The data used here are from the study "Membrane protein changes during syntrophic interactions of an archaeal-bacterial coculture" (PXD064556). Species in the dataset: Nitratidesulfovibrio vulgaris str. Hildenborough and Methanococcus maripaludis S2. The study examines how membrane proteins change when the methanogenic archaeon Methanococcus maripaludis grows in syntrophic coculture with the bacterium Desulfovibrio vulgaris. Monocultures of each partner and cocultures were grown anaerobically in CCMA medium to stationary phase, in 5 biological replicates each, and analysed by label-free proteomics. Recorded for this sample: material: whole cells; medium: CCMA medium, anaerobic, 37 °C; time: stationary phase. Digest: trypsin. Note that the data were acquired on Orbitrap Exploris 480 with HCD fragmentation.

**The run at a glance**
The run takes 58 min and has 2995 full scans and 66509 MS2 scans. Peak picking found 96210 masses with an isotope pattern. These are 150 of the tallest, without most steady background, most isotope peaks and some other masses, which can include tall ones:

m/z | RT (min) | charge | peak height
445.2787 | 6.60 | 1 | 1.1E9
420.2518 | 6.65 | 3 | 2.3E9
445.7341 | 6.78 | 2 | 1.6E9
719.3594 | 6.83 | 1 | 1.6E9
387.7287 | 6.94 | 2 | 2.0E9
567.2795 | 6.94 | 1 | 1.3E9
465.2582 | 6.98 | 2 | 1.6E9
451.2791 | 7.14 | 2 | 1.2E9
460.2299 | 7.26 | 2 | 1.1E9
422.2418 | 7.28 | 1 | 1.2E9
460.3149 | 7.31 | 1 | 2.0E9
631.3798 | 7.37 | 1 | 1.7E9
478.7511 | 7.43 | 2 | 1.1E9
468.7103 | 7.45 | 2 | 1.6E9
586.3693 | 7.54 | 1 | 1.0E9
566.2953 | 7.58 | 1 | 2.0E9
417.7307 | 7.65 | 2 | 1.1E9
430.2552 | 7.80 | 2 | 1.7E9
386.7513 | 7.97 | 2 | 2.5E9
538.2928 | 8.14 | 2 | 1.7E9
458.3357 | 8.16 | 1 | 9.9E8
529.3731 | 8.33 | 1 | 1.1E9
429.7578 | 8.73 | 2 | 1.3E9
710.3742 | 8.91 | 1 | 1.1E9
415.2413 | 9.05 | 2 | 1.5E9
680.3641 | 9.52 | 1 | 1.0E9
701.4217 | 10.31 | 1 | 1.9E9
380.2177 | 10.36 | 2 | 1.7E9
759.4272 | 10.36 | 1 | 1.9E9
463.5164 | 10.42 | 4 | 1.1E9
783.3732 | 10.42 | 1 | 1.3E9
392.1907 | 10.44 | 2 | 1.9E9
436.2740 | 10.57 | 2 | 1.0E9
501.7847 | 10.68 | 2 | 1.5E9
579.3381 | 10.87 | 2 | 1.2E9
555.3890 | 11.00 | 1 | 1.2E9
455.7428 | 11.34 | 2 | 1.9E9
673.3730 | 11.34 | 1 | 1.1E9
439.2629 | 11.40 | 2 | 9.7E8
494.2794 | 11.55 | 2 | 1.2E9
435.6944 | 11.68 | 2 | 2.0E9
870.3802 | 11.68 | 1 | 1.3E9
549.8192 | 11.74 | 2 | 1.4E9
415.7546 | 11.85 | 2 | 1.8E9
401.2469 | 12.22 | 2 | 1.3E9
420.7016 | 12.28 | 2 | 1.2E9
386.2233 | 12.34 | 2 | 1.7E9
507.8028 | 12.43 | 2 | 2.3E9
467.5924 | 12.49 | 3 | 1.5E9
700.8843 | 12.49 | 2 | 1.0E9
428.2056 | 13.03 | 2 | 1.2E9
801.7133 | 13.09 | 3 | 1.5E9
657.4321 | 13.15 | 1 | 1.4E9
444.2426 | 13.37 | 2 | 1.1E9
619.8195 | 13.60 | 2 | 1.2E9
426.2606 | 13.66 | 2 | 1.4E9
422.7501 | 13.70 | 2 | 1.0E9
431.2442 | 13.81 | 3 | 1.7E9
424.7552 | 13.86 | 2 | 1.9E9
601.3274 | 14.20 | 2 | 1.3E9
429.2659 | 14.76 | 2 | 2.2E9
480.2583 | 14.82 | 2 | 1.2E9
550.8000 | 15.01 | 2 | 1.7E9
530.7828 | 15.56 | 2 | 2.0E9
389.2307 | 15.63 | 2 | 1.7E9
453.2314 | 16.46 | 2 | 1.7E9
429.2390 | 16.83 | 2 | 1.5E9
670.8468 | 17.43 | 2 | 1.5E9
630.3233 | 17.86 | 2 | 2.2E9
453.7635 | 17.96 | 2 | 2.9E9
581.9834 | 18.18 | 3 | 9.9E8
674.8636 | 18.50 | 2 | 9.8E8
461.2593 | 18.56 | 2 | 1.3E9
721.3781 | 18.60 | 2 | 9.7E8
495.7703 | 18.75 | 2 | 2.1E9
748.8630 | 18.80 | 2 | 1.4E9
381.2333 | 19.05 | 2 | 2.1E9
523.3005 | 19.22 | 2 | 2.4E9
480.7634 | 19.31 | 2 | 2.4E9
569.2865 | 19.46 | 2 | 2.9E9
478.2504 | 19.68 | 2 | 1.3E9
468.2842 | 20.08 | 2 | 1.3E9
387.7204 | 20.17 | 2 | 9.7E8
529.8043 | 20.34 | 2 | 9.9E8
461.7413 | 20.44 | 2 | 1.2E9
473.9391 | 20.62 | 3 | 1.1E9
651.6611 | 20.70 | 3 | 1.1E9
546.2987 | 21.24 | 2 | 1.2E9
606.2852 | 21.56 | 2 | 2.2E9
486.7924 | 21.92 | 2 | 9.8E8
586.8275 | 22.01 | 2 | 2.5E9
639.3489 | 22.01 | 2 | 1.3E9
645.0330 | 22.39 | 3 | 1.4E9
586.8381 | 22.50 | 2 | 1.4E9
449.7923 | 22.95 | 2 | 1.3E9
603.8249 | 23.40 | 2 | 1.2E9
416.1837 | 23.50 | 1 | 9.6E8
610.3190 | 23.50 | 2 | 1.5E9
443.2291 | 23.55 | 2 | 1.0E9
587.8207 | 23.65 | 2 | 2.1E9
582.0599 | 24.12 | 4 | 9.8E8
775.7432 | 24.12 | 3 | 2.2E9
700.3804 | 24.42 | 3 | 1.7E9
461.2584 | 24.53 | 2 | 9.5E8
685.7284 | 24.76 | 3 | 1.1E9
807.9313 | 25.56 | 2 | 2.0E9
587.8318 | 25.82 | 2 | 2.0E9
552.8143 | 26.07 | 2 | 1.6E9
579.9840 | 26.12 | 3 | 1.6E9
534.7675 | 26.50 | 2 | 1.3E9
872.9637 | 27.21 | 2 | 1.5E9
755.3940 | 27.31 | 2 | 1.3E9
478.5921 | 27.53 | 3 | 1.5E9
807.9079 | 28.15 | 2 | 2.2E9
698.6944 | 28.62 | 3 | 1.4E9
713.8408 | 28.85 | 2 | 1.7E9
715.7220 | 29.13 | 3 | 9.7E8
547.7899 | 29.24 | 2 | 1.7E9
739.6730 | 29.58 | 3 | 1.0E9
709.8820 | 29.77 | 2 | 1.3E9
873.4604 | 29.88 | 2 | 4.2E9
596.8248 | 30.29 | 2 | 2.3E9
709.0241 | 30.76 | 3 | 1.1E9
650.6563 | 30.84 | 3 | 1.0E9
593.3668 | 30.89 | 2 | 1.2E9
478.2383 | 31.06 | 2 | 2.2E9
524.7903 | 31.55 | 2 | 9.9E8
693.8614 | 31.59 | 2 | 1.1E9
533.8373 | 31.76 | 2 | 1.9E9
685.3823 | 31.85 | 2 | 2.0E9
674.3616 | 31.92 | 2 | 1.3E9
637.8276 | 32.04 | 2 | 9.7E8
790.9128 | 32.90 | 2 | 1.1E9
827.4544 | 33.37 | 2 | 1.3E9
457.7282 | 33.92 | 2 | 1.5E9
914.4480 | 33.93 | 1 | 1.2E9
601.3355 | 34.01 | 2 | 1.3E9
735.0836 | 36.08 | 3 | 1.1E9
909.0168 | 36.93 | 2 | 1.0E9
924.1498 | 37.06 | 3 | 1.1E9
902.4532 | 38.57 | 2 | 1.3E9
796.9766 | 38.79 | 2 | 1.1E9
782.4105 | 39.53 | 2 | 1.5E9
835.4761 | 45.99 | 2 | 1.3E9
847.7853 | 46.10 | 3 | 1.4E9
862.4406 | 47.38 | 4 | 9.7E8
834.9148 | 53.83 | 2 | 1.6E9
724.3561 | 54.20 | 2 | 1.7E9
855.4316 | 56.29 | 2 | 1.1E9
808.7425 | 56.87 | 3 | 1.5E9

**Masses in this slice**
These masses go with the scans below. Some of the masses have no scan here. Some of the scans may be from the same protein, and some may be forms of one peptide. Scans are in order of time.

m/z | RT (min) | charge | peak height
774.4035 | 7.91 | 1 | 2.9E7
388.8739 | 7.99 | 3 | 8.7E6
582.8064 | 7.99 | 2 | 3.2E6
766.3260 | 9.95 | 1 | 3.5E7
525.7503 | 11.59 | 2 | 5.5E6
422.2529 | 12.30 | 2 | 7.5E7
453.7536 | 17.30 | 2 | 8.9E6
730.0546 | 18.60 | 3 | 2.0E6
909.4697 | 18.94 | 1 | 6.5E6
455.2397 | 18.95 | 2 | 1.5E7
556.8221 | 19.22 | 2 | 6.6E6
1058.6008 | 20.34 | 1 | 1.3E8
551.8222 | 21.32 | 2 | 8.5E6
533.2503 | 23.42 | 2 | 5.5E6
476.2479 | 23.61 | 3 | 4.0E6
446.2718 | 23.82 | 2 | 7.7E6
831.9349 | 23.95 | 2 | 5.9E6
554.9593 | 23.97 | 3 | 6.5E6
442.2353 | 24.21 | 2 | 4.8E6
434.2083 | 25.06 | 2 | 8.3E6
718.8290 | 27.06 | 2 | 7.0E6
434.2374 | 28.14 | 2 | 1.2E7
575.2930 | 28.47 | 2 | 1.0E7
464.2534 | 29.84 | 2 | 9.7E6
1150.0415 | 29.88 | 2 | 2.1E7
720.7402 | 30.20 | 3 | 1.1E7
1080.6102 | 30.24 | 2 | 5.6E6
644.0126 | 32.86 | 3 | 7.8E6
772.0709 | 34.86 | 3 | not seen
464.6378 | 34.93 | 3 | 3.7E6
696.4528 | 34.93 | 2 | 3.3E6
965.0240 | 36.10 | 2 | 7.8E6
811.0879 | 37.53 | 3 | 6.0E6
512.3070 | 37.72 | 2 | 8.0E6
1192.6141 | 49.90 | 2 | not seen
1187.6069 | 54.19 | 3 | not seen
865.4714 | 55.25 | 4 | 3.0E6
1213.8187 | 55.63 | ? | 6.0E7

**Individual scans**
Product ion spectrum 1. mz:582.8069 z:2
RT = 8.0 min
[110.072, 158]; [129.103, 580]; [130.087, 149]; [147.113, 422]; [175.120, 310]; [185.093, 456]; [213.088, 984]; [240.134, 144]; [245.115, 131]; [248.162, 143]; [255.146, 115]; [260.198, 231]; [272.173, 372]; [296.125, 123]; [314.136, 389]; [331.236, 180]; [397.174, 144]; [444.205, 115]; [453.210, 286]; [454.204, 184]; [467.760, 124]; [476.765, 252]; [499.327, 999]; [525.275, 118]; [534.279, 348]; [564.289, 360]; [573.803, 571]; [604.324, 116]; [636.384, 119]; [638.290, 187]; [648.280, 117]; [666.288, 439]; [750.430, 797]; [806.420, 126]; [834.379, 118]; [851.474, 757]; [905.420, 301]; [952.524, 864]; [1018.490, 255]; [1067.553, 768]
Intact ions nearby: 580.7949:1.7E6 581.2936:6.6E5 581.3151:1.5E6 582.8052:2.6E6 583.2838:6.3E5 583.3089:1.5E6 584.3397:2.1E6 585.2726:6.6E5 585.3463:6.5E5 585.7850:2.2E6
Sequences that fit:
#1 PDTTGGHPAALK [99%]
Interpreted peaks:
110.072  imm. H
129.103  y1-H2O
130.087  y1-NH3
147.113  y1
185.093  a2
213.088  b2
240.134  int. PAA
260.198  y2
296.125  b3-H2O
314.136  b3
331.236  y3
397.174  b4-H2O
444.205  b10-H2O++
453.210  b10++
467.760  y10-H2O++
476.765  y10++
499.327  y5
525.275  y11-H2O++
534.279  y11++
573.803  parent-H2O++
636.384  y6
638.290  a7
648.280  b7-H2O
666.288  b7
750.430  y8
834.379  b9
851.474  y9
905.420  b10
952.524  y10
1018.490  b11
1067.553  y11

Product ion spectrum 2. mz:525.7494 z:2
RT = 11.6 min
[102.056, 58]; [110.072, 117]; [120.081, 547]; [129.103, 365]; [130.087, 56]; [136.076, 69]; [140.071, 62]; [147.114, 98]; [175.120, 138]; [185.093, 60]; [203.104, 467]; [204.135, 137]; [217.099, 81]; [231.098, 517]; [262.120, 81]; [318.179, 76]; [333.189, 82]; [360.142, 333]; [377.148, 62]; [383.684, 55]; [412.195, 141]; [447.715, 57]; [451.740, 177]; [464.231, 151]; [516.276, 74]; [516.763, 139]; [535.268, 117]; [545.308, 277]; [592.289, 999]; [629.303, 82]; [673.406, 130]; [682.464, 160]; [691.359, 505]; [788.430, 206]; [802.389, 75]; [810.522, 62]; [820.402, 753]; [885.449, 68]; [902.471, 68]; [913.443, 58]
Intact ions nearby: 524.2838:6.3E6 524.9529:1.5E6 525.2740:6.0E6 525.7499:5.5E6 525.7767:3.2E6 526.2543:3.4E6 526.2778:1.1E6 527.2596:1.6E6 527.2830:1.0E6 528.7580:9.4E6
Sequences that fit:
#1 TEEVGAMASR [99%]
Interpreted peaks:
102.056  imm. E
175.120  y1
203.104  a2
231.098  b2
333.189  y3
360.142  b3
464.231  y4
535.268  y5
592.289  y6
691.359  y7
802.389  y8-H2O
820.402  y8

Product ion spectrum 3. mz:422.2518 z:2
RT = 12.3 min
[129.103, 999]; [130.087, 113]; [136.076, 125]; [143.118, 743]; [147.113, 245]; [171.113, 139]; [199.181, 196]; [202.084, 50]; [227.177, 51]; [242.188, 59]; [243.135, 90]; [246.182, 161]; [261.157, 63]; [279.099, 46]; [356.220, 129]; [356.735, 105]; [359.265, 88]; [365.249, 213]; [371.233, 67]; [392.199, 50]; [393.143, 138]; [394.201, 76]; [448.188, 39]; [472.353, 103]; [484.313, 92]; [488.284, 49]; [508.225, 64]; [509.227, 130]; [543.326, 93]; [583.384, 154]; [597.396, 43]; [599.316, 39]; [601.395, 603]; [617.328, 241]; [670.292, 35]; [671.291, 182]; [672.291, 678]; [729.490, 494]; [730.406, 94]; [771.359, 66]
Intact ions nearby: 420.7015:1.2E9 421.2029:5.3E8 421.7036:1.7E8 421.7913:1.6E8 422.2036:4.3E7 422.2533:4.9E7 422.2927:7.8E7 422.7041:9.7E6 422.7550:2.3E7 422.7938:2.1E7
Sequences that fit:
#1 IIENLNK [60%]
#2 IIENIGGK [30%]
The evidence is split between these peptides.
Interpreted peaks (first sequence):
129.103  y1-H2O
130.087  y1-NH3
147.113  y1
199.181  a2
227.177  b2
261.157  y2
356.220  b3
488.284  y4
599.316  y5-H2O
617.328  y5
730.406  y6

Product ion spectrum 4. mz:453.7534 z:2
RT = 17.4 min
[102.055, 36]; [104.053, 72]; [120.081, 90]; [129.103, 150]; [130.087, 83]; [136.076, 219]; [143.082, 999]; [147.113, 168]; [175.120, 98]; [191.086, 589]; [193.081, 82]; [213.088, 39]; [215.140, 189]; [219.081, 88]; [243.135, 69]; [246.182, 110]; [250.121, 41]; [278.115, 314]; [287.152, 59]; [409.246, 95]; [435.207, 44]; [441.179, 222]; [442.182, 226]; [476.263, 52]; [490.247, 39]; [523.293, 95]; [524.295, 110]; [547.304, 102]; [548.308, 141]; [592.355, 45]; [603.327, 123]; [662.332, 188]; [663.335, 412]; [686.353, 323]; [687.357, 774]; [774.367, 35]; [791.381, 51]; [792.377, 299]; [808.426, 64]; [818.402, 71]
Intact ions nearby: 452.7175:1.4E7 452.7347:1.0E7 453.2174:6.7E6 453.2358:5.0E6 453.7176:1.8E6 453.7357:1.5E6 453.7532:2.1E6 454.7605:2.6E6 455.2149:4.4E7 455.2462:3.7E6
Sequences that fit:
#1 FRPSFPR [40%]
#2 RFMPEVK [5%]
The evidence is split between these peptides.
Interpreted peaks (first sequence):
120.081  imm. F
175.120  y1
287.152  b2-NH3
603.327  y5

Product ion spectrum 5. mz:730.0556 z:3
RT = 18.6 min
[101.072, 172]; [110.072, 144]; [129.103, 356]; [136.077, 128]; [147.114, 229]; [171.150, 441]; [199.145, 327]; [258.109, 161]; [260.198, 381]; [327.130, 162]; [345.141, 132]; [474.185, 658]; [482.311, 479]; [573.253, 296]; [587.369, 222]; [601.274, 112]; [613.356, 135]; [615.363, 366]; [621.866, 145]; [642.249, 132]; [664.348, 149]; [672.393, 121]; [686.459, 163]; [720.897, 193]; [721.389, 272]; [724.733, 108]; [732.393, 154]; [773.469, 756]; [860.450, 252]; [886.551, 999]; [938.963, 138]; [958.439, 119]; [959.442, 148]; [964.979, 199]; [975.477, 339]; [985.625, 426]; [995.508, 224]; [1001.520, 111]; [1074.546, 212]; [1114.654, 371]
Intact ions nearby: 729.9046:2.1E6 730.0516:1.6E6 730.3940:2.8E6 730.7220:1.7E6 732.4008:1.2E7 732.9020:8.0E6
Sequences that fit: no confident match

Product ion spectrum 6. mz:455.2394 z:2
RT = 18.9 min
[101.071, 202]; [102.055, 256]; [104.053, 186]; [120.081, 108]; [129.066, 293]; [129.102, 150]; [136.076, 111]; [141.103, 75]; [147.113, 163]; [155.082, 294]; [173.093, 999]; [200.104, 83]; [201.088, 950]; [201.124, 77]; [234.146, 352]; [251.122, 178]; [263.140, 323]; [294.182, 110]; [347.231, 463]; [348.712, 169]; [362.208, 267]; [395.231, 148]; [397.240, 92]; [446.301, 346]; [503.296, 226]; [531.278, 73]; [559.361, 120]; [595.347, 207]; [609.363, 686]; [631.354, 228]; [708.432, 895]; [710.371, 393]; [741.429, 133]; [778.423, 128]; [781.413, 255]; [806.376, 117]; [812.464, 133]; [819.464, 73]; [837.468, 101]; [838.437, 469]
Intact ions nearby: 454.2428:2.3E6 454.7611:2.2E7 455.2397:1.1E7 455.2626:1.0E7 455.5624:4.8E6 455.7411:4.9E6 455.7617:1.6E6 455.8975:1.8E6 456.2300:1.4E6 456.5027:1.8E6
Sequences that fit:
#1 AGADSLTFK [99%]
Interpreted peaks:
101.071  a2
120.081  imm. F
129.066  b2
129.102  y1-H2O
147.113  y1
200.104  b3
294.182  y2
362.208  int. LTF
395.231  y3
595.347  y5
710.371  y6
781.413  y7
838.437  y8
Probably co-isolated: AEVYVLSK (2+), giving b2 201.088, y2 234.146, y3 347.231, y4 446.301, y5 609.363, y6 708.432

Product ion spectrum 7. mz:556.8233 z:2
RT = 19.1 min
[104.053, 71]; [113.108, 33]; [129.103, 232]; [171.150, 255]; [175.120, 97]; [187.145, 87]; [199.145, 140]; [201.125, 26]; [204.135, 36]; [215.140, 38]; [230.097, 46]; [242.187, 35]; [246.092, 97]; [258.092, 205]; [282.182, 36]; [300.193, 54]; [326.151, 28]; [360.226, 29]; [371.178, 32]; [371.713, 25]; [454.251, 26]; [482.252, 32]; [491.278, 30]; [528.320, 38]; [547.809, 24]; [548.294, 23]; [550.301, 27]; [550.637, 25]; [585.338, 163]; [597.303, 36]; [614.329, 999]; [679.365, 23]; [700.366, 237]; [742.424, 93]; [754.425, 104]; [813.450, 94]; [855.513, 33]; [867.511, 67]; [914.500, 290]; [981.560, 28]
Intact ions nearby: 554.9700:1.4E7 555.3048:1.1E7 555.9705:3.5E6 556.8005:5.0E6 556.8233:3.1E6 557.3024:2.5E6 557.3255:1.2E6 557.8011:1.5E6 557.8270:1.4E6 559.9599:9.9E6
Sequences that fit:
#1 VVTLDGPAGVGK [99%]
Interpreted peaks:
129.103  y1-H2O
171.150  a2
199.145  b2
204.135  y2
282.182  b3-H2O
300.193  b3
360.226  y4
528.320  y6
585.338  y7
700.366  y8
813.450  y9
914.500  y10

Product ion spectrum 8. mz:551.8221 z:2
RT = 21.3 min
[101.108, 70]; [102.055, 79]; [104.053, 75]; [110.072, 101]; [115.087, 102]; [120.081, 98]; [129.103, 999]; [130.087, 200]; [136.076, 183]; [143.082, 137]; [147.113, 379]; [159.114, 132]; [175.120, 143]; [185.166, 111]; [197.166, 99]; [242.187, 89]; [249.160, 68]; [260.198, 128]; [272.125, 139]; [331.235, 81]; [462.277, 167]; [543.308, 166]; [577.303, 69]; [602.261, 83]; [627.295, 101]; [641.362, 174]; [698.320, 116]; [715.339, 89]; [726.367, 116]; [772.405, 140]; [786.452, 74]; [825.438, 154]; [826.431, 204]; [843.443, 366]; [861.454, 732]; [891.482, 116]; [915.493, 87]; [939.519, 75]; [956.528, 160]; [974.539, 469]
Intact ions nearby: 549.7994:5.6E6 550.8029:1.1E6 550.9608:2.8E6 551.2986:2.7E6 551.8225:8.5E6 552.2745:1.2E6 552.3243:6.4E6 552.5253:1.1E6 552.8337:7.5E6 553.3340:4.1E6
Sequences that fit:
#1 KLGNLDMAIK [99%]
Interpreted peaks:
101.108  a1
104.053  imm. M
129.103  y1-H2O
130.087  y1-NH3
147.113  y1
242.187  b2
260.198  y2
331.235  y3
462.277  y4
543.308  parent-NH3++
577.303  y5
641.362  b6
772.405  b7
825.438  b8-H2O
843.443  b8
861.454  y8
956.528  b9
974.539  y9
Probably co-isolated: AAEVGVDAIVVSNHGGR (3+), giving b2 143.082, y1 175.120, b3 272.125, y6 627.295, y7 726.367, b9 826.431

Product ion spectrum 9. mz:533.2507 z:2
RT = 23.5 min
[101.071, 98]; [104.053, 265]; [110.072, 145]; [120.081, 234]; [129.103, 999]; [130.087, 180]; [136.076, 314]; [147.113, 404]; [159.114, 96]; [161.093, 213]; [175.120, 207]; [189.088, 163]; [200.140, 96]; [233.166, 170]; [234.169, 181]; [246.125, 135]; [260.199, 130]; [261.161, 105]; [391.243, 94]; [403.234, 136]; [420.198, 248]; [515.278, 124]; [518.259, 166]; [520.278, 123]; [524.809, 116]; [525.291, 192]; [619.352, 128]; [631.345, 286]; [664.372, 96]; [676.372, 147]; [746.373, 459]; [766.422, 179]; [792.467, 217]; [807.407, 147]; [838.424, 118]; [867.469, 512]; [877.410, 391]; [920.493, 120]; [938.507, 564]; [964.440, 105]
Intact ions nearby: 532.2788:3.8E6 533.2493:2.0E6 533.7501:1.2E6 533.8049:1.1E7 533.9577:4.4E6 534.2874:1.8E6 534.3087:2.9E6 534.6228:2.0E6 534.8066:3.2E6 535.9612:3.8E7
Sequences that fit:
#1 TSMDLDLDR [99%]
Interpreted peaks:
104.053  imm. M
161.093  a2
175.120  y1
189.088  b2
403.234  y3
518.259  y4
631.345  y5
746.373  y6
877.410  y7
964.440  y8
Probably co-isolated: KATFVEMLK (2+), giving y1 147.113, b2 200.140, y2 260.199, y4 520.278, y5 619.352, b6 676.372, y6 766.422, b7 807.407, y7 867.469, b8 920.493, y8 938.507

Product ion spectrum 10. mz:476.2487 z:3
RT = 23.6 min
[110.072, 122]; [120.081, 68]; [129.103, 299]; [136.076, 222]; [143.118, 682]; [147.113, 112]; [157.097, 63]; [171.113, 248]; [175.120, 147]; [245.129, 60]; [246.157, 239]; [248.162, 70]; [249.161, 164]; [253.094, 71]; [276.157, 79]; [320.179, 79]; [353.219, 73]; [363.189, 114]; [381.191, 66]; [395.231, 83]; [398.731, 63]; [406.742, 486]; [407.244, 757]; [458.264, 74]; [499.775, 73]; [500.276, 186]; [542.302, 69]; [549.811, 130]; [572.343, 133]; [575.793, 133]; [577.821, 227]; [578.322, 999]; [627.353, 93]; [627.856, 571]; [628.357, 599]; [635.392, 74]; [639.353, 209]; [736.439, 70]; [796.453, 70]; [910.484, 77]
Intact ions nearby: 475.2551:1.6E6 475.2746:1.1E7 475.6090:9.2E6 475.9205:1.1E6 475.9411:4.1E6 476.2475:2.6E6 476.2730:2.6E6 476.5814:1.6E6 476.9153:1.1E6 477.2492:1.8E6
Sequences that fit:
#1 YIHDKMPFFTK [99%]
Interpreted peaks:
110.072  imm. H
120.081  imm. F
129.103  y1-H2O
136.076  imm. Y
147.113  y1
248.162  y2
249.161  a2
320.179  y5++
395.231  y3
542.302  y4
575.793  y9++
639.353  y5

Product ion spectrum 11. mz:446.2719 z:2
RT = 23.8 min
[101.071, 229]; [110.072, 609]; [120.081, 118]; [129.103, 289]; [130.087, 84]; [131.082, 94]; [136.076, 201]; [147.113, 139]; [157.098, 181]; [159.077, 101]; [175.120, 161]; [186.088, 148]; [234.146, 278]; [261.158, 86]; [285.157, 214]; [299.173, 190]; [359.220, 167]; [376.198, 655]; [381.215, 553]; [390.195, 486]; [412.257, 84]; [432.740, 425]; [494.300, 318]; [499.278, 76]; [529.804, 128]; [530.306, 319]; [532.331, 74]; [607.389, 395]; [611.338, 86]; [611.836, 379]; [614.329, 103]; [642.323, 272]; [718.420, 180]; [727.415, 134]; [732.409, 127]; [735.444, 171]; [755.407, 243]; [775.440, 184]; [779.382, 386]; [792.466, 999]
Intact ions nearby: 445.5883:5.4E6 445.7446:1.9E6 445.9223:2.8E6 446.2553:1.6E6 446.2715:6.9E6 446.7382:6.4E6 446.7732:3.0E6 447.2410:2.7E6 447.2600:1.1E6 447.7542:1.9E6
Sequences that fit:
#1 VGQLIFSK [99%]
Interpreted peaks:
101.071  imm. Q
120.081  imm. F
129.103  a2
130.087  y1-NH3
147.113  y1
157.098  b2
186.088  int. GQ
234.146  y2
285.157  b3
299.173  int. GQL
359.220  y6-H2O++
381.215  y3
412.257  int. GQLI
494.300  y4
607.389  y5
718.420  y6-NH3
727.415  b7-H2O
735.444  y6
775.440  y7-NH3
792.466  y7

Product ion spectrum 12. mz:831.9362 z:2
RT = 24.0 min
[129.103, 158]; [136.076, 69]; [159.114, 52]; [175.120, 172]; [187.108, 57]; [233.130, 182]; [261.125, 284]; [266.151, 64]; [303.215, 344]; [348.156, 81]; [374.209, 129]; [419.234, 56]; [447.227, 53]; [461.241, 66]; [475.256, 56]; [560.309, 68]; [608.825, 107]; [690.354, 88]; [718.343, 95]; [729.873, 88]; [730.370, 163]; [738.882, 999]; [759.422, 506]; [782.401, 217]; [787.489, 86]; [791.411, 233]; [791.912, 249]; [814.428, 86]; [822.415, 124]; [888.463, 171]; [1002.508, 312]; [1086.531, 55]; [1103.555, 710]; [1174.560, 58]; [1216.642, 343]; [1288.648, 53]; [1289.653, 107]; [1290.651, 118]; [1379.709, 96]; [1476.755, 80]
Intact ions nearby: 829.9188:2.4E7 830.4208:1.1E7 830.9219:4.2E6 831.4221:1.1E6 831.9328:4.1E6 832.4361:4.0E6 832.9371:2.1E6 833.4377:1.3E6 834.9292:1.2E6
Sequences that fit:
#1 VSPYLTNEPLMDKR [99%]
Interpreted peaks:
136.076  imm. Y
159.114  a2
175.120  y1
187.108  b2
233.130  int. PY-CO
261.125  int. PY
266.151  b3-H2O
303.215  y2
348.156  int. SPY
374.209  int. PYL
447.227  b4
461.241  int. SPYL
475.256  int. PYLT
560.309  b5
608.825  y10++
690.354  y11++
718.343  int. PYLTNE
729.873  y12-H2O++
730.370  y12-NH3++
738.882  y12++
759.422  y6
782.401  y13++
888.463  y7
1002.508  y8
1086.531  y9-NH3
1103.555  y9
1216.642  y10
1379.709  y11
1476.755  y12

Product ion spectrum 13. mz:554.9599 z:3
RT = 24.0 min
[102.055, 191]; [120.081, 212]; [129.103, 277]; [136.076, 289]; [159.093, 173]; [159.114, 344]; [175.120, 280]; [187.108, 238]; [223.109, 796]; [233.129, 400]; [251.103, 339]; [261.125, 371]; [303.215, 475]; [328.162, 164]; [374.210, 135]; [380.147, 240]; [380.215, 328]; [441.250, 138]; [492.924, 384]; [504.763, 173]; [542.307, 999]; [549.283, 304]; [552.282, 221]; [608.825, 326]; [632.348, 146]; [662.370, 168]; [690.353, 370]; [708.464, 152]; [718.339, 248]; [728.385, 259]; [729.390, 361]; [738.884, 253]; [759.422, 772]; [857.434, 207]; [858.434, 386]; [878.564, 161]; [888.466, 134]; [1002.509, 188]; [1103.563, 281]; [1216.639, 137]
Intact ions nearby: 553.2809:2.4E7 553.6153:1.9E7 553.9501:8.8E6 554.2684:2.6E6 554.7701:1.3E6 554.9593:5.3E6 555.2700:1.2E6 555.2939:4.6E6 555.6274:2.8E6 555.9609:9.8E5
Same neutral mass as scan 12, at another charge and at about the same time. The peaks in common include scan 12's y6, y7, y8, y9, y10, y10++, y11++ and y12++.
Sequences that fit:
#1 VSPYLTNEPLMDKR [99%]
Interpreted peaks:
102.055  imm. E
136.076  imm. Y
159.114  a2
175.120  y1
187.108  b2
233.129  int. PY-CO
261.125  int. PY
303.215  y2
374.210  int. PYL
380.215  y6++
492.924  y12+++
549.283  y4
552.282  y9++
608.825  y10++
662.370  y5
690.353  y11++
718.339  int. PYLTNE
738.884  y12++
759.422  y6
888.466  y7
1002.509  y8
1103.563  y9
1216.639  y10

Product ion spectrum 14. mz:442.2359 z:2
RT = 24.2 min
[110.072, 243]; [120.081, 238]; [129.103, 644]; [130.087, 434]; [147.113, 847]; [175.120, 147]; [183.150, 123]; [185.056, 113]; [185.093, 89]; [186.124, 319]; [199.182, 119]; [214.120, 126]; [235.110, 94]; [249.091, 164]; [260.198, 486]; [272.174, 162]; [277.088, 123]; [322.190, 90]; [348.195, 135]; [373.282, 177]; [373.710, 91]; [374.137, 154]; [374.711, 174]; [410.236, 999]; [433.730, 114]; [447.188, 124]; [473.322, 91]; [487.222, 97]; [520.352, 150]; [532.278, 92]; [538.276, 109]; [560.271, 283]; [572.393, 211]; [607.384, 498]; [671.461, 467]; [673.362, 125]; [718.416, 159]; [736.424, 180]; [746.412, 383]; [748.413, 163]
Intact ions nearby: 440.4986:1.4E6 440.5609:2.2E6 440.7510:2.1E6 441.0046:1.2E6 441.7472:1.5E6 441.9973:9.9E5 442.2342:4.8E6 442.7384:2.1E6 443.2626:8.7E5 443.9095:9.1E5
Sequences that fit:
#1 M(ox)ESFLLK [99%]
Interpreted peaks:
120.081  imm. F
129.103  y1-H2O
130.087  y1-NH3
147.113  y1
249.091  a2
260.198  y2
277.088  b2
348.195  int. SFL
373.282  y3
410.236  parent-CH4SO++
447.188  b4-CH4SO
520.352  y4
560.271  b5-CH4SO
607.384  y5
673.362  b6-CH4SO
718.416  y6-H2O
736.424  y6

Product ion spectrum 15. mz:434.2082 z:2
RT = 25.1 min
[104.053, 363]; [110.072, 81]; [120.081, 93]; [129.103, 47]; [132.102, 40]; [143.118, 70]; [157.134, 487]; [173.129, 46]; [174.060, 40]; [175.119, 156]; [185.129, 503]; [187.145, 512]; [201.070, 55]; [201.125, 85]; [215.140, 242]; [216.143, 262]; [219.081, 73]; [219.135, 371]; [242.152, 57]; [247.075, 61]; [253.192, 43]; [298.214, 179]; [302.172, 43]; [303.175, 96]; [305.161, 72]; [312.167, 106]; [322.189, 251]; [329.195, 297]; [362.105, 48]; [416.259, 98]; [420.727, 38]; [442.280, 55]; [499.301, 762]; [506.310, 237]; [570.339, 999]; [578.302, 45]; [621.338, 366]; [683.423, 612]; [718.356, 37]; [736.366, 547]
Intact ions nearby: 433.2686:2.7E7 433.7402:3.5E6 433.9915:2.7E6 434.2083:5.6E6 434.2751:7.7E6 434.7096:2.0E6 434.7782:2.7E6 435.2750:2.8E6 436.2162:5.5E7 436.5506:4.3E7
Sequences that fit:
#1 MDDALFR [99%]
Interpreted peaks:
104.053  imm. M
120.081  imm. F
175.119  y1
219.081  a2
247.075  b2
305.161  y2-NH3
322.189  y2
362.105  b3
506.310  y4
621.338  y5
718.356  y6-H2O
736.366  y6
Probably co-isolated: ALLAGIPGR (2+), giving b2 185.129, b3 298.214, y3 329.195, y4 442.280, y5 499.301, y6 570.339, y7 683.423

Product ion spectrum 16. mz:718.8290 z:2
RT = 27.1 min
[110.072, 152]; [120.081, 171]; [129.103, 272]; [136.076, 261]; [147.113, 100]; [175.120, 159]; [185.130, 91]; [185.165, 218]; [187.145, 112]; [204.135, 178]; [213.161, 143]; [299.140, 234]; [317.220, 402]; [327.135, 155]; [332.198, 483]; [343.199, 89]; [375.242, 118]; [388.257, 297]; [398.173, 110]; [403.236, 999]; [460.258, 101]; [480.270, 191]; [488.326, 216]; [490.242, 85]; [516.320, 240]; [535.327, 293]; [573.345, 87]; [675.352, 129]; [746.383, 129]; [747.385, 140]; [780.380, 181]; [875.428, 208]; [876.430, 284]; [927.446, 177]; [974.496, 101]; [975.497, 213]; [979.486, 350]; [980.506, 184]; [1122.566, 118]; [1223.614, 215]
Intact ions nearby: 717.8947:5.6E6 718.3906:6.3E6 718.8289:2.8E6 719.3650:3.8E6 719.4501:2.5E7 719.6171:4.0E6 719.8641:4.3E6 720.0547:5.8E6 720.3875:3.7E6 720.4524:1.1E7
Sequences that fit:
#1 YYMPAEGDSYLK [90%]
Interpreted peaks:
129.103  y1-H2O
136.076  imm. Y
147.113  y1
299.140  a2
327.135  b2
490.242  y9++
979.486  y9
Probably co-isolated: AYYLFGAGDPAHR (2+), giving y1 175.120, b3 398.173, y4 480.270, y8 780.380, y9 927.446

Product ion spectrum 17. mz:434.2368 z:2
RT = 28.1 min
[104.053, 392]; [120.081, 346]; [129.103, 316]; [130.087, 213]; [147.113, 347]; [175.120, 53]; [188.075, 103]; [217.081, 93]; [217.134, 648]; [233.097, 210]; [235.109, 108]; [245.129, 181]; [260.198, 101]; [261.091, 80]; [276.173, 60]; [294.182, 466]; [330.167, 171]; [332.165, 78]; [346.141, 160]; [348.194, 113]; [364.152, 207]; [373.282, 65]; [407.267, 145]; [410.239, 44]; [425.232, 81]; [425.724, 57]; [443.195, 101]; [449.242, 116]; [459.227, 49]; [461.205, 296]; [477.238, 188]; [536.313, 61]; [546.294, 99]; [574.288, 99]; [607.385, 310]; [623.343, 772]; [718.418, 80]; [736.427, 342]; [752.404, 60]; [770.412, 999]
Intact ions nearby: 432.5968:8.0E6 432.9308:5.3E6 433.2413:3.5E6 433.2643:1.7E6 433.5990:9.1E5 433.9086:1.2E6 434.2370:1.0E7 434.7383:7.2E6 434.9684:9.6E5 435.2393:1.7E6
Compared with scan 14, this peptide measures about 16.00 Da lighter. Shared peaks include scan 14's y1, y2, y3, y5 and y6. Moved by the same mass: that scan's b2 to 261.091.
Sequences that fit:
#1 MESFLLK [99%]
Interpreted peaks:
104.053  imm. M
120.081  imm. F
129.103  y1-H2O
130.087  y1-NH3
147.113  y1
233.097  a2
260.198  y2
261.091  b2
346.141  int. ESF-H2O
348.194  int. SFL
364.152  int. ESF
373.282  y3
425.232  parent-H2O++
425.724  parent-NH3++
477.238  int. ESFL
607.385  y5
718.418  y6-H2O
736.427  y6

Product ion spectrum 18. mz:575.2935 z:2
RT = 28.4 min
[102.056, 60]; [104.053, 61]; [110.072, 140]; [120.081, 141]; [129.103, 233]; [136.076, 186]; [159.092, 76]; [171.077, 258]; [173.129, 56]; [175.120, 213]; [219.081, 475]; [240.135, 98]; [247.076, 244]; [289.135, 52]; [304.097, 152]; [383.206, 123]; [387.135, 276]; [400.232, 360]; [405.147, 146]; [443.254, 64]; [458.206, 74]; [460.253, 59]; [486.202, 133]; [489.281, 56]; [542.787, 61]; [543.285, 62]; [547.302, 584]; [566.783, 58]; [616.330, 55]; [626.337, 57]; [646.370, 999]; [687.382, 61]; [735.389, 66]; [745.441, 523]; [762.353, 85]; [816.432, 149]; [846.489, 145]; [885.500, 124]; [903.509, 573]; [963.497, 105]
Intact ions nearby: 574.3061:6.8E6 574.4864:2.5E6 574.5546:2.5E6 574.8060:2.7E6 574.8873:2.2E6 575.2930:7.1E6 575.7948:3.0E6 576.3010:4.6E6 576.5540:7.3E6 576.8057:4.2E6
Sequences that fit:
#1 DMGTVVFPGAR [99%]
Interpreted peaks:
104.053  imm. M
120.081  imm. F
175.120  y1
219.081  a2
247.076  b2
304.097  b3
383.206  y4-NH3
387.135  b4-H2O
400.232  y4
405.147  b4
443.254  y9-H2O++
486.202  b5-H2O
547.302  y5
566.783  parent-NH3++
646.370  y6
745.441  y7
846.489  y8
885.500  y9-H2O
903.509  y9

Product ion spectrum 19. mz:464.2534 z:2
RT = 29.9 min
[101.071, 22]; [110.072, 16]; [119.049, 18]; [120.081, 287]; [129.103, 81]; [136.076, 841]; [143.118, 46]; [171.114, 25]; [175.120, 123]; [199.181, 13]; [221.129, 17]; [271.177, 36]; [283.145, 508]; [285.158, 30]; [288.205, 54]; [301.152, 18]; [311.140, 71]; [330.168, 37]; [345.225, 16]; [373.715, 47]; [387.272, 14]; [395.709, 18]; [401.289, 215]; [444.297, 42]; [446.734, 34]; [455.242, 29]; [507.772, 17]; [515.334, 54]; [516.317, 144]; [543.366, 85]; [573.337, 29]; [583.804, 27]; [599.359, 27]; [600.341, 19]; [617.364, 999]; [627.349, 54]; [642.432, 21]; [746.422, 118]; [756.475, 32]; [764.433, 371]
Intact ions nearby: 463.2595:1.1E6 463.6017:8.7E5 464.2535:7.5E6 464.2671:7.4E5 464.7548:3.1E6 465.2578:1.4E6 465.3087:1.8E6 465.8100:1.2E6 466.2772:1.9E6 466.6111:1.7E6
Sequences that fit:
#1 YFTDLIR [98%]
Interpreted peaks:
120.081  imm. F
136.076  imm. Y
175.120  y1
271.177  y2-NH3
283.145  a2
288.205  y2
311.140  b2
330.168  int. TDL
373.715  y6-H2O++
401.289  y3
455.242  parent-H2O++
516.317  y4
599.359  y5-H2O
600.341  y5-NH3
617.364  y5
746.422  y6-H2O
764.433  y6

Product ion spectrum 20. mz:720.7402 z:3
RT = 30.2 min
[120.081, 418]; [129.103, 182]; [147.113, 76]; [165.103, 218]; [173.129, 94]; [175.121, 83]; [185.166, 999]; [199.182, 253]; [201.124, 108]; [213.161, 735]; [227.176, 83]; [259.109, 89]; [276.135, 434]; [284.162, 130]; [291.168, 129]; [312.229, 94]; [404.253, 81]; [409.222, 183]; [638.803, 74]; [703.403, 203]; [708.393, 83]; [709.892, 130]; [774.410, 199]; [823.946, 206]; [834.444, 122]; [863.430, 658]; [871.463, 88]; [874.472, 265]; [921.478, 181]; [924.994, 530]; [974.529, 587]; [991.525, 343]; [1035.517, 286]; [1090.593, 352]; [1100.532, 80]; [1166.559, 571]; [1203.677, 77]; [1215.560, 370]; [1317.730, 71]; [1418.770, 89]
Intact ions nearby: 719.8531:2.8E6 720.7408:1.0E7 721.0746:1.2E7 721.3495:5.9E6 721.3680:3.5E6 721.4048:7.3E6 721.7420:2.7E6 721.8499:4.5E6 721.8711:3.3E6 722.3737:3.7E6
Sequences that fit:
#1 VIVTTVETNIVKPELDYAR [99%]
Interpreted peaks:
173.129  int. VT-CO
175.121  y1
185.166  a2
201.124  int. VT
213.161  b2
312.229  b3
409.222  y3
709.892  y12++
774.410  y13++
823.946  y14++
863.430  y7
874.472  y15++
924.994  y16++
974.529  y17++
991.525  y8
1090.593  y9
1203.677  y10
1317.730  y11
1418.770  y12
Probably co-isolated: LLDDNYEGYVLK (2+), giving y1 147.113, b2 227.176, y6 708.393, y7 871.463, y9 1100.532, y10 1215.560

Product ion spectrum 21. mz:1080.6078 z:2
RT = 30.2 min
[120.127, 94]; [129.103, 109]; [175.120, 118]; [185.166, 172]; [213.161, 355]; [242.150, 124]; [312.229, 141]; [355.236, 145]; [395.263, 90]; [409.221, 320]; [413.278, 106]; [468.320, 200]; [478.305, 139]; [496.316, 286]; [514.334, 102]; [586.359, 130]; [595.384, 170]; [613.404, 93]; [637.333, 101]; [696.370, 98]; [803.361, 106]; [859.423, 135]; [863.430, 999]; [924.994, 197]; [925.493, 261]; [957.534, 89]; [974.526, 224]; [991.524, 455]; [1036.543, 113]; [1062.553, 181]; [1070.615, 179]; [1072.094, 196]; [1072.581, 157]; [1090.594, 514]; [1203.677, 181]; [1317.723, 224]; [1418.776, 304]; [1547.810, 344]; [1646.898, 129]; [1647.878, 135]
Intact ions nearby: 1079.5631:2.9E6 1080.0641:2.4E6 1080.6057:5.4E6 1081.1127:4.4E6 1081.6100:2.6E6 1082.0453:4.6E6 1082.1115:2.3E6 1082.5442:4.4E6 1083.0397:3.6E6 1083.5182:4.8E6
Same neutral mass as scan 20, in a different charge state and at about the same time. Recurring here: scan 20's y7, y8, y9, y10, y11, y12, y16++ and y17++.
Sequences that fit:
#1 VIVTTVETNIVKPELDYAR [99%]
Interpreted peaks:
175.120  y1
185.166  a2
213.161  b2
312.229  b3
395.263  b4-H2O
409.221  y3
413.278  b4
496.316  b5-H2O
595.384  b6-H2O
637.333  y5
863.430  y7
924.994  y16++
925.493  y16++ isotope
957.534  b9
974.526  y17++
991.524  y8
1070.615  b10
1072.094  parent-NH3++
1072.581  y9-H2O
1090.594  y9
1203.677  y10
1317.723  y11
1418.776  y12
1547.810  y13

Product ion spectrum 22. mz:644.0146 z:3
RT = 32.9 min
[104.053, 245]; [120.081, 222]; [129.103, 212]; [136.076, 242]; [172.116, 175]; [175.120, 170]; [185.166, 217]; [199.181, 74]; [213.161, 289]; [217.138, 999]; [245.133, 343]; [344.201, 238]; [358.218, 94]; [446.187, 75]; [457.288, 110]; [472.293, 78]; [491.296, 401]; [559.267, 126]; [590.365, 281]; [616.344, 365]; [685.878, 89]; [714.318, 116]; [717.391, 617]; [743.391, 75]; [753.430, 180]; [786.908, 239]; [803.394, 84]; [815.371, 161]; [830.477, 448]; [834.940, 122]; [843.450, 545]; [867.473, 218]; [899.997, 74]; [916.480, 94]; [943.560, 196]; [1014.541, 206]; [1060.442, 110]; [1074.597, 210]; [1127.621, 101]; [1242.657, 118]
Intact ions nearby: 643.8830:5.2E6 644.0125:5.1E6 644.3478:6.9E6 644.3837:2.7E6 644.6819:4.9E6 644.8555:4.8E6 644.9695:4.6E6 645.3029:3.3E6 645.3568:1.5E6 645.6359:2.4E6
Sequences that fit:
#1 MILSDKDIFNYVTSKR [99%]
Interpreted peaks:
104.053  imm. M
120.081  imm. F
136.076  imm. Y
175.120  y1
217.138  a2
245.133  b2
358.218  b3
446.187  int. SDKD
491.296  y4
590.365  y5
685.878  y11++
743.391  y12++
753.430  y6
786.908  y13++
803.394  b7
834.940  y14-NH3++
843.450  y14++
867.473  y7
899.997  y15++
916.480  b8
1014.541  y8
1127.621  y9
1242.657  y10
Probably co-isolated: LVMLLTGSPSIR (2+), giving b2 213.161, b3 344.201, b4 457.288, y4 472.293, y6 616.344, y7 717.391, y8 830.477, y9 943.560, y10 1074.597

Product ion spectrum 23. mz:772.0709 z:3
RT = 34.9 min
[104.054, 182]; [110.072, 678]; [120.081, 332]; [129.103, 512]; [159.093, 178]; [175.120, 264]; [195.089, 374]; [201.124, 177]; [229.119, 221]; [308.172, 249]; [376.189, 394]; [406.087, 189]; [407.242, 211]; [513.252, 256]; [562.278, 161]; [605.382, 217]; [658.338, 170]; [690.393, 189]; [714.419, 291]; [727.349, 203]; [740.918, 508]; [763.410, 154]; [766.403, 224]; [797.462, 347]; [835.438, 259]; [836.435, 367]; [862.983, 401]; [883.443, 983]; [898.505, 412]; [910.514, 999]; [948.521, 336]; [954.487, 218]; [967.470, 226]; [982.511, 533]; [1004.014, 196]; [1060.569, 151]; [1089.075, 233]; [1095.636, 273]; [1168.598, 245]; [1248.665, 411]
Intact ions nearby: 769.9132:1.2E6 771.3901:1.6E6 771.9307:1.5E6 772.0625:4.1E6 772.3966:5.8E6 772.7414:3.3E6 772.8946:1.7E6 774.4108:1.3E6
Sequences that fit:
#1 HGLVAGETAMVGDKLDDVLFAR [99%]
Interpreted peaks:
104.054  imm. M
110.072  imm. H
120.081  imm. F
175.120  y1
195.089  b2
308.172  b3
407.242  b4
562.278  b12++
605.382  y5
766.403  parent-NH3+++
835.438  y7
836.435  b9
948.521  y8
954.487  y18++
967.470  b10
1004.014  y19++
1060.569  y20++
1089.075  y21++
1248.665  y11
Probably co-isolated: DIFWVGVVDHNSR (2+), giving b2 229.119, b3 376.189, y4 513.252, y6 727.349, y8 883.443, y9 982.511, y10 1168.598

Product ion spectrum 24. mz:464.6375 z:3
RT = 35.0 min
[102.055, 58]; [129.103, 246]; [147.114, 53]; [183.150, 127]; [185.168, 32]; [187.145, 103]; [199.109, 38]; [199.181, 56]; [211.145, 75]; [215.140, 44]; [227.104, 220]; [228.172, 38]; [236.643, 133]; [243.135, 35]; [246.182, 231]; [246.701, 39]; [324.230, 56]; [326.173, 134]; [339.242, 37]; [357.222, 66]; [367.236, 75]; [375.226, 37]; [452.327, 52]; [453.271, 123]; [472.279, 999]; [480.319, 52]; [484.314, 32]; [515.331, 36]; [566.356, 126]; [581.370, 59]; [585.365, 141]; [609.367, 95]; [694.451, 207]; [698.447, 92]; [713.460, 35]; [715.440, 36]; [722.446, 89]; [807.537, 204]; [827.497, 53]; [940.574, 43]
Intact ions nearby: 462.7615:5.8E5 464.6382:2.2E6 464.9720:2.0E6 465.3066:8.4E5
Sequences that fit:
#1 IKPILELIPEVK [99%]
Interpreted peaks:
102.055  imm. E
129.103  y1-H2O
147.114  y1
183.150  int. PI-CO
199.109  int. PE-CO
211.145  int. PI
215.140  int. LE-CO
227.104  int. PE
228.172  y2-H2O
236.643  y4++
243.135  int. LE
246.182  y2
324.230  int. PIL
326.173  int. PEV
339.242  b3
375.226  y3
452.327  b4
453.271  int. PILE
472.279  y4
566.356  int. PILEL
585.365  y5
694.451  b6
698.447  y6
807.537  b7
827.497  y7
940.574  y8

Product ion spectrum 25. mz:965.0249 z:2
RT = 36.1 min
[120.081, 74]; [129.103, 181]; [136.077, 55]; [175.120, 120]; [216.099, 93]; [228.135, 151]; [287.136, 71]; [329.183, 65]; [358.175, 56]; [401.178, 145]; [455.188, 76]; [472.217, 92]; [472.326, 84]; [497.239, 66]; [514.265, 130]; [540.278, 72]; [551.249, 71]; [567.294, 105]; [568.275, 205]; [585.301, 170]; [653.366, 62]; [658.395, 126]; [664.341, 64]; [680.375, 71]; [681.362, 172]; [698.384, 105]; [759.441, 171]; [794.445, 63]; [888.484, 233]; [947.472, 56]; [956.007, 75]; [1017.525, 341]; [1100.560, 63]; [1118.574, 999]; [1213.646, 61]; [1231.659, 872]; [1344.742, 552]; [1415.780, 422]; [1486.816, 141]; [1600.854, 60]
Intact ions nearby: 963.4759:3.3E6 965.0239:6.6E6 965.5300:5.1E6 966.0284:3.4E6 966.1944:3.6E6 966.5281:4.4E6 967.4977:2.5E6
Sequences that fit:
#1 INTNAALLTEETGEALIR [99%]
Interpreted peaks:
175.120  y1
216.099  int. NT
228.135  b2
287.136  int. TNA
329.183  b3
358.175  int. TNAA
401.178  int. NTNA
472.326  y4
497.239  b5-NH3
514.265  b5
567.294  b6-H2O
568.275  b6-NH3
585.301  b6
658.395  y6
680.375  b7-H2O
681.362  b7-NH3
698.384  b7
759.441  y7
794.445  b8-NH3
888.484  y8
956.007  parent-H2O++
1017.525  y9
1100.560  y10-H2O
1118.574  y10
1213.646  y11-H2O
1231.659  y11
1344.742  y12
1415.780  y13
1486.816  y14
1600.854  y15

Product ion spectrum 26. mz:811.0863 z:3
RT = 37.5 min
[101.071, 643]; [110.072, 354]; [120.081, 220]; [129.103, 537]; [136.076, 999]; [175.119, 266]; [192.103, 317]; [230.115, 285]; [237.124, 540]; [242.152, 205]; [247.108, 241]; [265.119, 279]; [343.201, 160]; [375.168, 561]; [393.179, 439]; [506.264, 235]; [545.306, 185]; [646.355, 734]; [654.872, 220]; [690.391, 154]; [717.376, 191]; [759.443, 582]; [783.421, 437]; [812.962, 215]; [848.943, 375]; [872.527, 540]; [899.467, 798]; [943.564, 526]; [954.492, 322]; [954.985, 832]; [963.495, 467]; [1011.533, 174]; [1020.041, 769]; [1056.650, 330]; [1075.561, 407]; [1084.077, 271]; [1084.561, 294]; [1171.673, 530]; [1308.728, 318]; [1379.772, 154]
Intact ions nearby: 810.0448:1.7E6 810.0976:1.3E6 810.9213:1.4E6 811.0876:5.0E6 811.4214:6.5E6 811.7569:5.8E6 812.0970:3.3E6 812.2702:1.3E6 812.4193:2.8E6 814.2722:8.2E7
Sequences that fit:
#1 YTQLQTMGEAHDLALLTEQIR [99%]
Interpreted peaks:
101.071  imm. Q
110.072  imm. H
136.076  imm. Y
175.119  y1
230.115  int. TQ
237.124  a2
242.152  int. QL
247.108  b2-H2O
265.119  b2
343.201  int. TQL
375.168  b3-H2O
393.179  b3
506.264  b4
545.306  y4
646.355  y5
654.872  y11++
690.391  y12++
759.443  y6
783.421  y14++
848.943  y15++
872.527  y7
899.467  y16++
943.564  y8
954.492  y17-H2O++
954.985  y17-NH3++
963.495  y17++
1011.533  y18-NH3++
1020.041  y18++
1056.650  y9
1075.561  y19-NH3++
1084.077  y19++
1171.673  y10
1308.728  y11
1379.772  y12

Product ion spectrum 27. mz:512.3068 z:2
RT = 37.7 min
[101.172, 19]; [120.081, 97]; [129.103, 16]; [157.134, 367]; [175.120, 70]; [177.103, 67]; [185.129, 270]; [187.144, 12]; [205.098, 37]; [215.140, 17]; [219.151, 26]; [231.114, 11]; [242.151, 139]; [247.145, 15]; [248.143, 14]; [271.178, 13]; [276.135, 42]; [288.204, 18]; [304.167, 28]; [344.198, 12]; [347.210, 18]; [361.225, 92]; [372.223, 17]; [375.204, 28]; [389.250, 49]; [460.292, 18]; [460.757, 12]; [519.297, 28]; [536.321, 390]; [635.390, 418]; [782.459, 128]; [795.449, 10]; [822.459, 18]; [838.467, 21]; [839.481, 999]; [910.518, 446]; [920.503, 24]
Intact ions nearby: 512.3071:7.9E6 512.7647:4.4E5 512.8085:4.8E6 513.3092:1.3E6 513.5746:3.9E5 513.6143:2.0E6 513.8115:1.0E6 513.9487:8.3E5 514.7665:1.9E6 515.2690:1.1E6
Sequences that fit:
#1 LAGFVFTLR [99%]
Interpreted peaks:
120.081  imm. F
157.134  a2
175.120  y1
177.103  int. GF-CO
185.129  b2
187.144  int. TL-CO
205.098  int. GF
215.140  int. TL
219.151  int. FV-CO
242.151  b3
247.145  int. FV
271.178  y2-NH3
276.135  int. AGF
288.204  y2
304.167  int. GFV
372.223  y3-NH3
375.204  int. AGFV
389.250  y3
519.297  y4-NH3
536.321  y4
635.390  y5
782.459  y6
822.459  y7-NH3
839.481  y7
910.518  y8

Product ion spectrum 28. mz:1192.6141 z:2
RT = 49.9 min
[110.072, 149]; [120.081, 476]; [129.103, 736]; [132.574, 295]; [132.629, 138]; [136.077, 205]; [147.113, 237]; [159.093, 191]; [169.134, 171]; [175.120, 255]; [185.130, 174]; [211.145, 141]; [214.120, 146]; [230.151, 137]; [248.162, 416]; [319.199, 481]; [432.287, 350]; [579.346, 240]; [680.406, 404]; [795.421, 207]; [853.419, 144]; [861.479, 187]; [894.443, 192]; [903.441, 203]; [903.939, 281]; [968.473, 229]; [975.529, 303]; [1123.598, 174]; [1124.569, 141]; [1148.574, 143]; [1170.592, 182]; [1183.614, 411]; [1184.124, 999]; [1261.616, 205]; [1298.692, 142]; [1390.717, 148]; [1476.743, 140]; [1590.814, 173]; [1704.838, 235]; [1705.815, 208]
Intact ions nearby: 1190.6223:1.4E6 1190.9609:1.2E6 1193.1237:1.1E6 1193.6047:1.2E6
Sequences that fit:
#1 TSMDLDLDRTLTNIDTFLATK [99%]
Interpreted peaks:
120.081  imm. F
129.103  y1-H2O
147.113  y1
185.130  int. LA
230.151  y2-H2O
248.162  y2
319.199  y3
432.287  y4
579.346  y5
680.406  y6
795.421  y7
861.479  y15++
894.443  b16-H2O++
903.441  b16++
903.939  b16++ isotope
975.529  y17++
1123.598  y10
1183.614  parent-H2O++
1184.124  parent-H2O++ isotope
1261.616  b11
1704.838  b15

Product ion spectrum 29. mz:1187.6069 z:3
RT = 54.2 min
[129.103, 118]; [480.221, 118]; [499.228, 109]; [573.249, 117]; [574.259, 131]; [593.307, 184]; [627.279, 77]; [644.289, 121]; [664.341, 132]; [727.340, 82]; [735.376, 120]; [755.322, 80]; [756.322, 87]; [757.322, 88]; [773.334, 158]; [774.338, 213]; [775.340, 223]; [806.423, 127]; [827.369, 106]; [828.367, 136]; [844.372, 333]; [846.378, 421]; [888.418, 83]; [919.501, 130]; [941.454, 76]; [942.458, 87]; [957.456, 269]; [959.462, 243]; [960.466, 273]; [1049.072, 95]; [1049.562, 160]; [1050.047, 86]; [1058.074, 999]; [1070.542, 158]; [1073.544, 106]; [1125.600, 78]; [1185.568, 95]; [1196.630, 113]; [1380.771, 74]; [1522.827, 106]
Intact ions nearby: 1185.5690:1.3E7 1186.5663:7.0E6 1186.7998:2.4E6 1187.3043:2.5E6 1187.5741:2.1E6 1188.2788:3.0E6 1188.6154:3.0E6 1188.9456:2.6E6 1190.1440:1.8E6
Sequences that fit: none found

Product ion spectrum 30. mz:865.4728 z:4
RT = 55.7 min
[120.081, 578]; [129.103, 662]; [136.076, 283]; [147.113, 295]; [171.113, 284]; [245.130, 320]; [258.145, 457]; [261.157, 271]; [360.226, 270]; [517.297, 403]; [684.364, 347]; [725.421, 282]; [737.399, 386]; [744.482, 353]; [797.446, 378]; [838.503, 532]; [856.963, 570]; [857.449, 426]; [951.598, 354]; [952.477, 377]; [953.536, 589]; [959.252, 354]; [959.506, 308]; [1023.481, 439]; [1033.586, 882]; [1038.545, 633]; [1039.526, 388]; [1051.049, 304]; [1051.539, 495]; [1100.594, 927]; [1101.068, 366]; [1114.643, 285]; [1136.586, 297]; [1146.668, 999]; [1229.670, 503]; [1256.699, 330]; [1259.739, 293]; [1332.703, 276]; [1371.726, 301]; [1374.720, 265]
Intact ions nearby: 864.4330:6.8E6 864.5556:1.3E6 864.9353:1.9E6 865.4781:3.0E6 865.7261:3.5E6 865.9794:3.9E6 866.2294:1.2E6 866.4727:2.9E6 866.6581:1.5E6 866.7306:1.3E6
Sequences that fit:
#1 AVAPLRPAADAIIVDTGDLDIDGVFGVIMQHIR [90%]
Interpreted peaks:
120.081  imm. F
171.113  b2
517.297  b11++
684.364  y5
797.446  y6
856.963  y15++
953.536  y8
1033.586  b11
1100.594  y9
1146.668  b12
1256.699  y11
1259.739  b13
1371.726  y12
Probably co-isolated: MQRPLVIIAEDVDGEALATLVVNK (3+), giving y1 147.113, y2 261.157, y3 360.226, b7 838.503, y11 1114.643, y12 1229.670

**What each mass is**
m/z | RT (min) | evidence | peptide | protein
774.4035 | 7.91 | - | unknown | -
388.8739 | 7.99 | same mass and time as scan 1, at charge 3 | PDTTGGHPAALK | cmk
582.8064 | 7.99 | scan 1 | PDTTGGHPAALK | cmk
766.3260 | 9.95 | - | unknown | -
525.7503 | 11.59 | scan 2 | TEEVGAMASR | cmk
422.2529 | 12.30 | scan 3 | IIENLNK (uncertain) | -
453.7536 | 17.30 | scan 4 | FRPSFPR (only a guess) | Radical SAM domain protein (Q72FN1), if the peptide is right
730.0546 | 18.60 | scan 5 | unknown | -
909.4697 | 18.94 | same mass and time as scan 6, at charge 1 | AGADSLTFK | Radical SAM domain protein (Q72FN1)
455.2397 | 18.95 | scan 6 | AGADSLTFK | Radical SAM domain protein (Q72FN1)
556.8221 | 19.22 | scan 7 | VVTLDGPAGVGK | cmk
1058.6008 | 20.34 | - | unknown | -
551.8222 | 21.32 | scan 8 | KLGNLDMAIK | secY
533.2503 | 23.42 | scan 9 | TSMDLDLDR | Radical SAM domain protein (Q72FN1)
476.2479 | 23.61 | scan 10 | YIHDKMPFFTK | Radical SAM domain protein (Q72FN1)
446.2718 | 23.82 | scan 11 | VGQLIFSK | dcd
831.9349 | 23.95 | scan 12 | VSPYLTNEPLMDKR | Radical SAM domain protein (Q72FN1)
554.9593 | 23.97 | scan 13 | VSPYLTNEPLMDKR | Radical SAM domain protein (Q72FN1)
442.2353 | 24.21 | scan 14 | M(ox)ESFLLK | secY
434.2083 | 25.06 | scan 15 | MDDALFR | Radical SAM domain protein (Q72FN1)
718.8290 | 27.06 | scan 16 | YYMPAEGDSYLK | Radical SAM domain protein (Q72FN1)
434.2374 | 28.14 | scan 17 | MESFLLK | secY
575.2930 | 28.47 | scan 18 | DMGTVVFPGAR | cmk
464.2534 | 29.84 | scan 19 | YFTDLIR | Radical SAM domain protein (Q72FN1)
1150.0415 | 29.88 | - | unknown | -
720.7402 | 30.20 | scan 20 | VIVTTVETNIVKPELDYAR | Radical SAM domain protein (Q72FN1)
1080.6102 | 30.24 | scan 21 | VIVTTVETNIVKPELDYAR | Radical SAM domain protein (Q72FN1)
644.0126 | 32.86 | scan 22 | MILSDKDIFNYVTSKR | dcd
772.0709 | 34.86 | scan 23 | HGLVAGETAMVGDKLDDVLFAR | D,D-heptose 1,7-bisphosphate phosphatase (Q72D75)
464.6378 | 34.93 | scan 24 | IKPILELIPEVK | secY
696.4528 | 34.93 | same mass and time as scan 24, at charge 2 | IKPILELIPEVK | secY
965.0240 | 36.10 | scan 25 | INTNAALLTEETGEALIR | Radical SAM domain protein (Q72FN1)
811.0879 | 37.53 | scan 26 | YTQLQTMGEAHDLALLTEQIR | cmk
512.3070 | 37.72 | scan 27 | LAGFVFTLR | cmk
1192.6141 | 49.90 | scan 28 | TSMDLDLDRTLTNIDTFLATK | Radical SAM domain protein (Q72FN1)
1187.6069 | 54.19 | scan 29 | unknown | -
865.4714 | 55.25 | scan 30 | AVAPLRPAADAIIVDTGDLDIDGVFGVIMQHIR | cmk
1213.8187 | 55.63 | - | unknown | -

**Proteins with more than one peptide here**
- Scans 1, 2, 7, 18, 26, 27 and 30: 7 peptides of Cytidylate kinase (cmk, Q72DA1, Nitratidesulfovibrio vulgaris). These scans cover residues 2-25, 70-78, 99-108, 138-148, 165-185 and 195-227 of its 232 residues.
- Scans 6, 9, 10, 12, 13, 15, 16, 19, 20, 21, 25 and 28: 10 peptides of Radical SAM domain protein (DVU_0182, Q72FN1, Nitratidesulfovibrio vulgaris). These scans cover residues 4-15, 64-70, 84-97, 104-114, 117-134, 154-174, 184-202, 221-229 and 283-289 of its 307 residues. Scan 4 may belong here too.
- Scans 8, 14, 17 and 24: 3 peptides of Protein translocase subunit SecY (secY, Q6LXD0, Methanococcus maripaludis). These scans cover residues 1-19 and 354-363 of its 442 residues.
- Scans 11 and 22: 2 peptides of dCTP deaminase, dUMP-forming (dcd, Q6LXC6, Methanococcus maripaludis). These scans cover residues 1-16 and 161-168 of its 206 residues.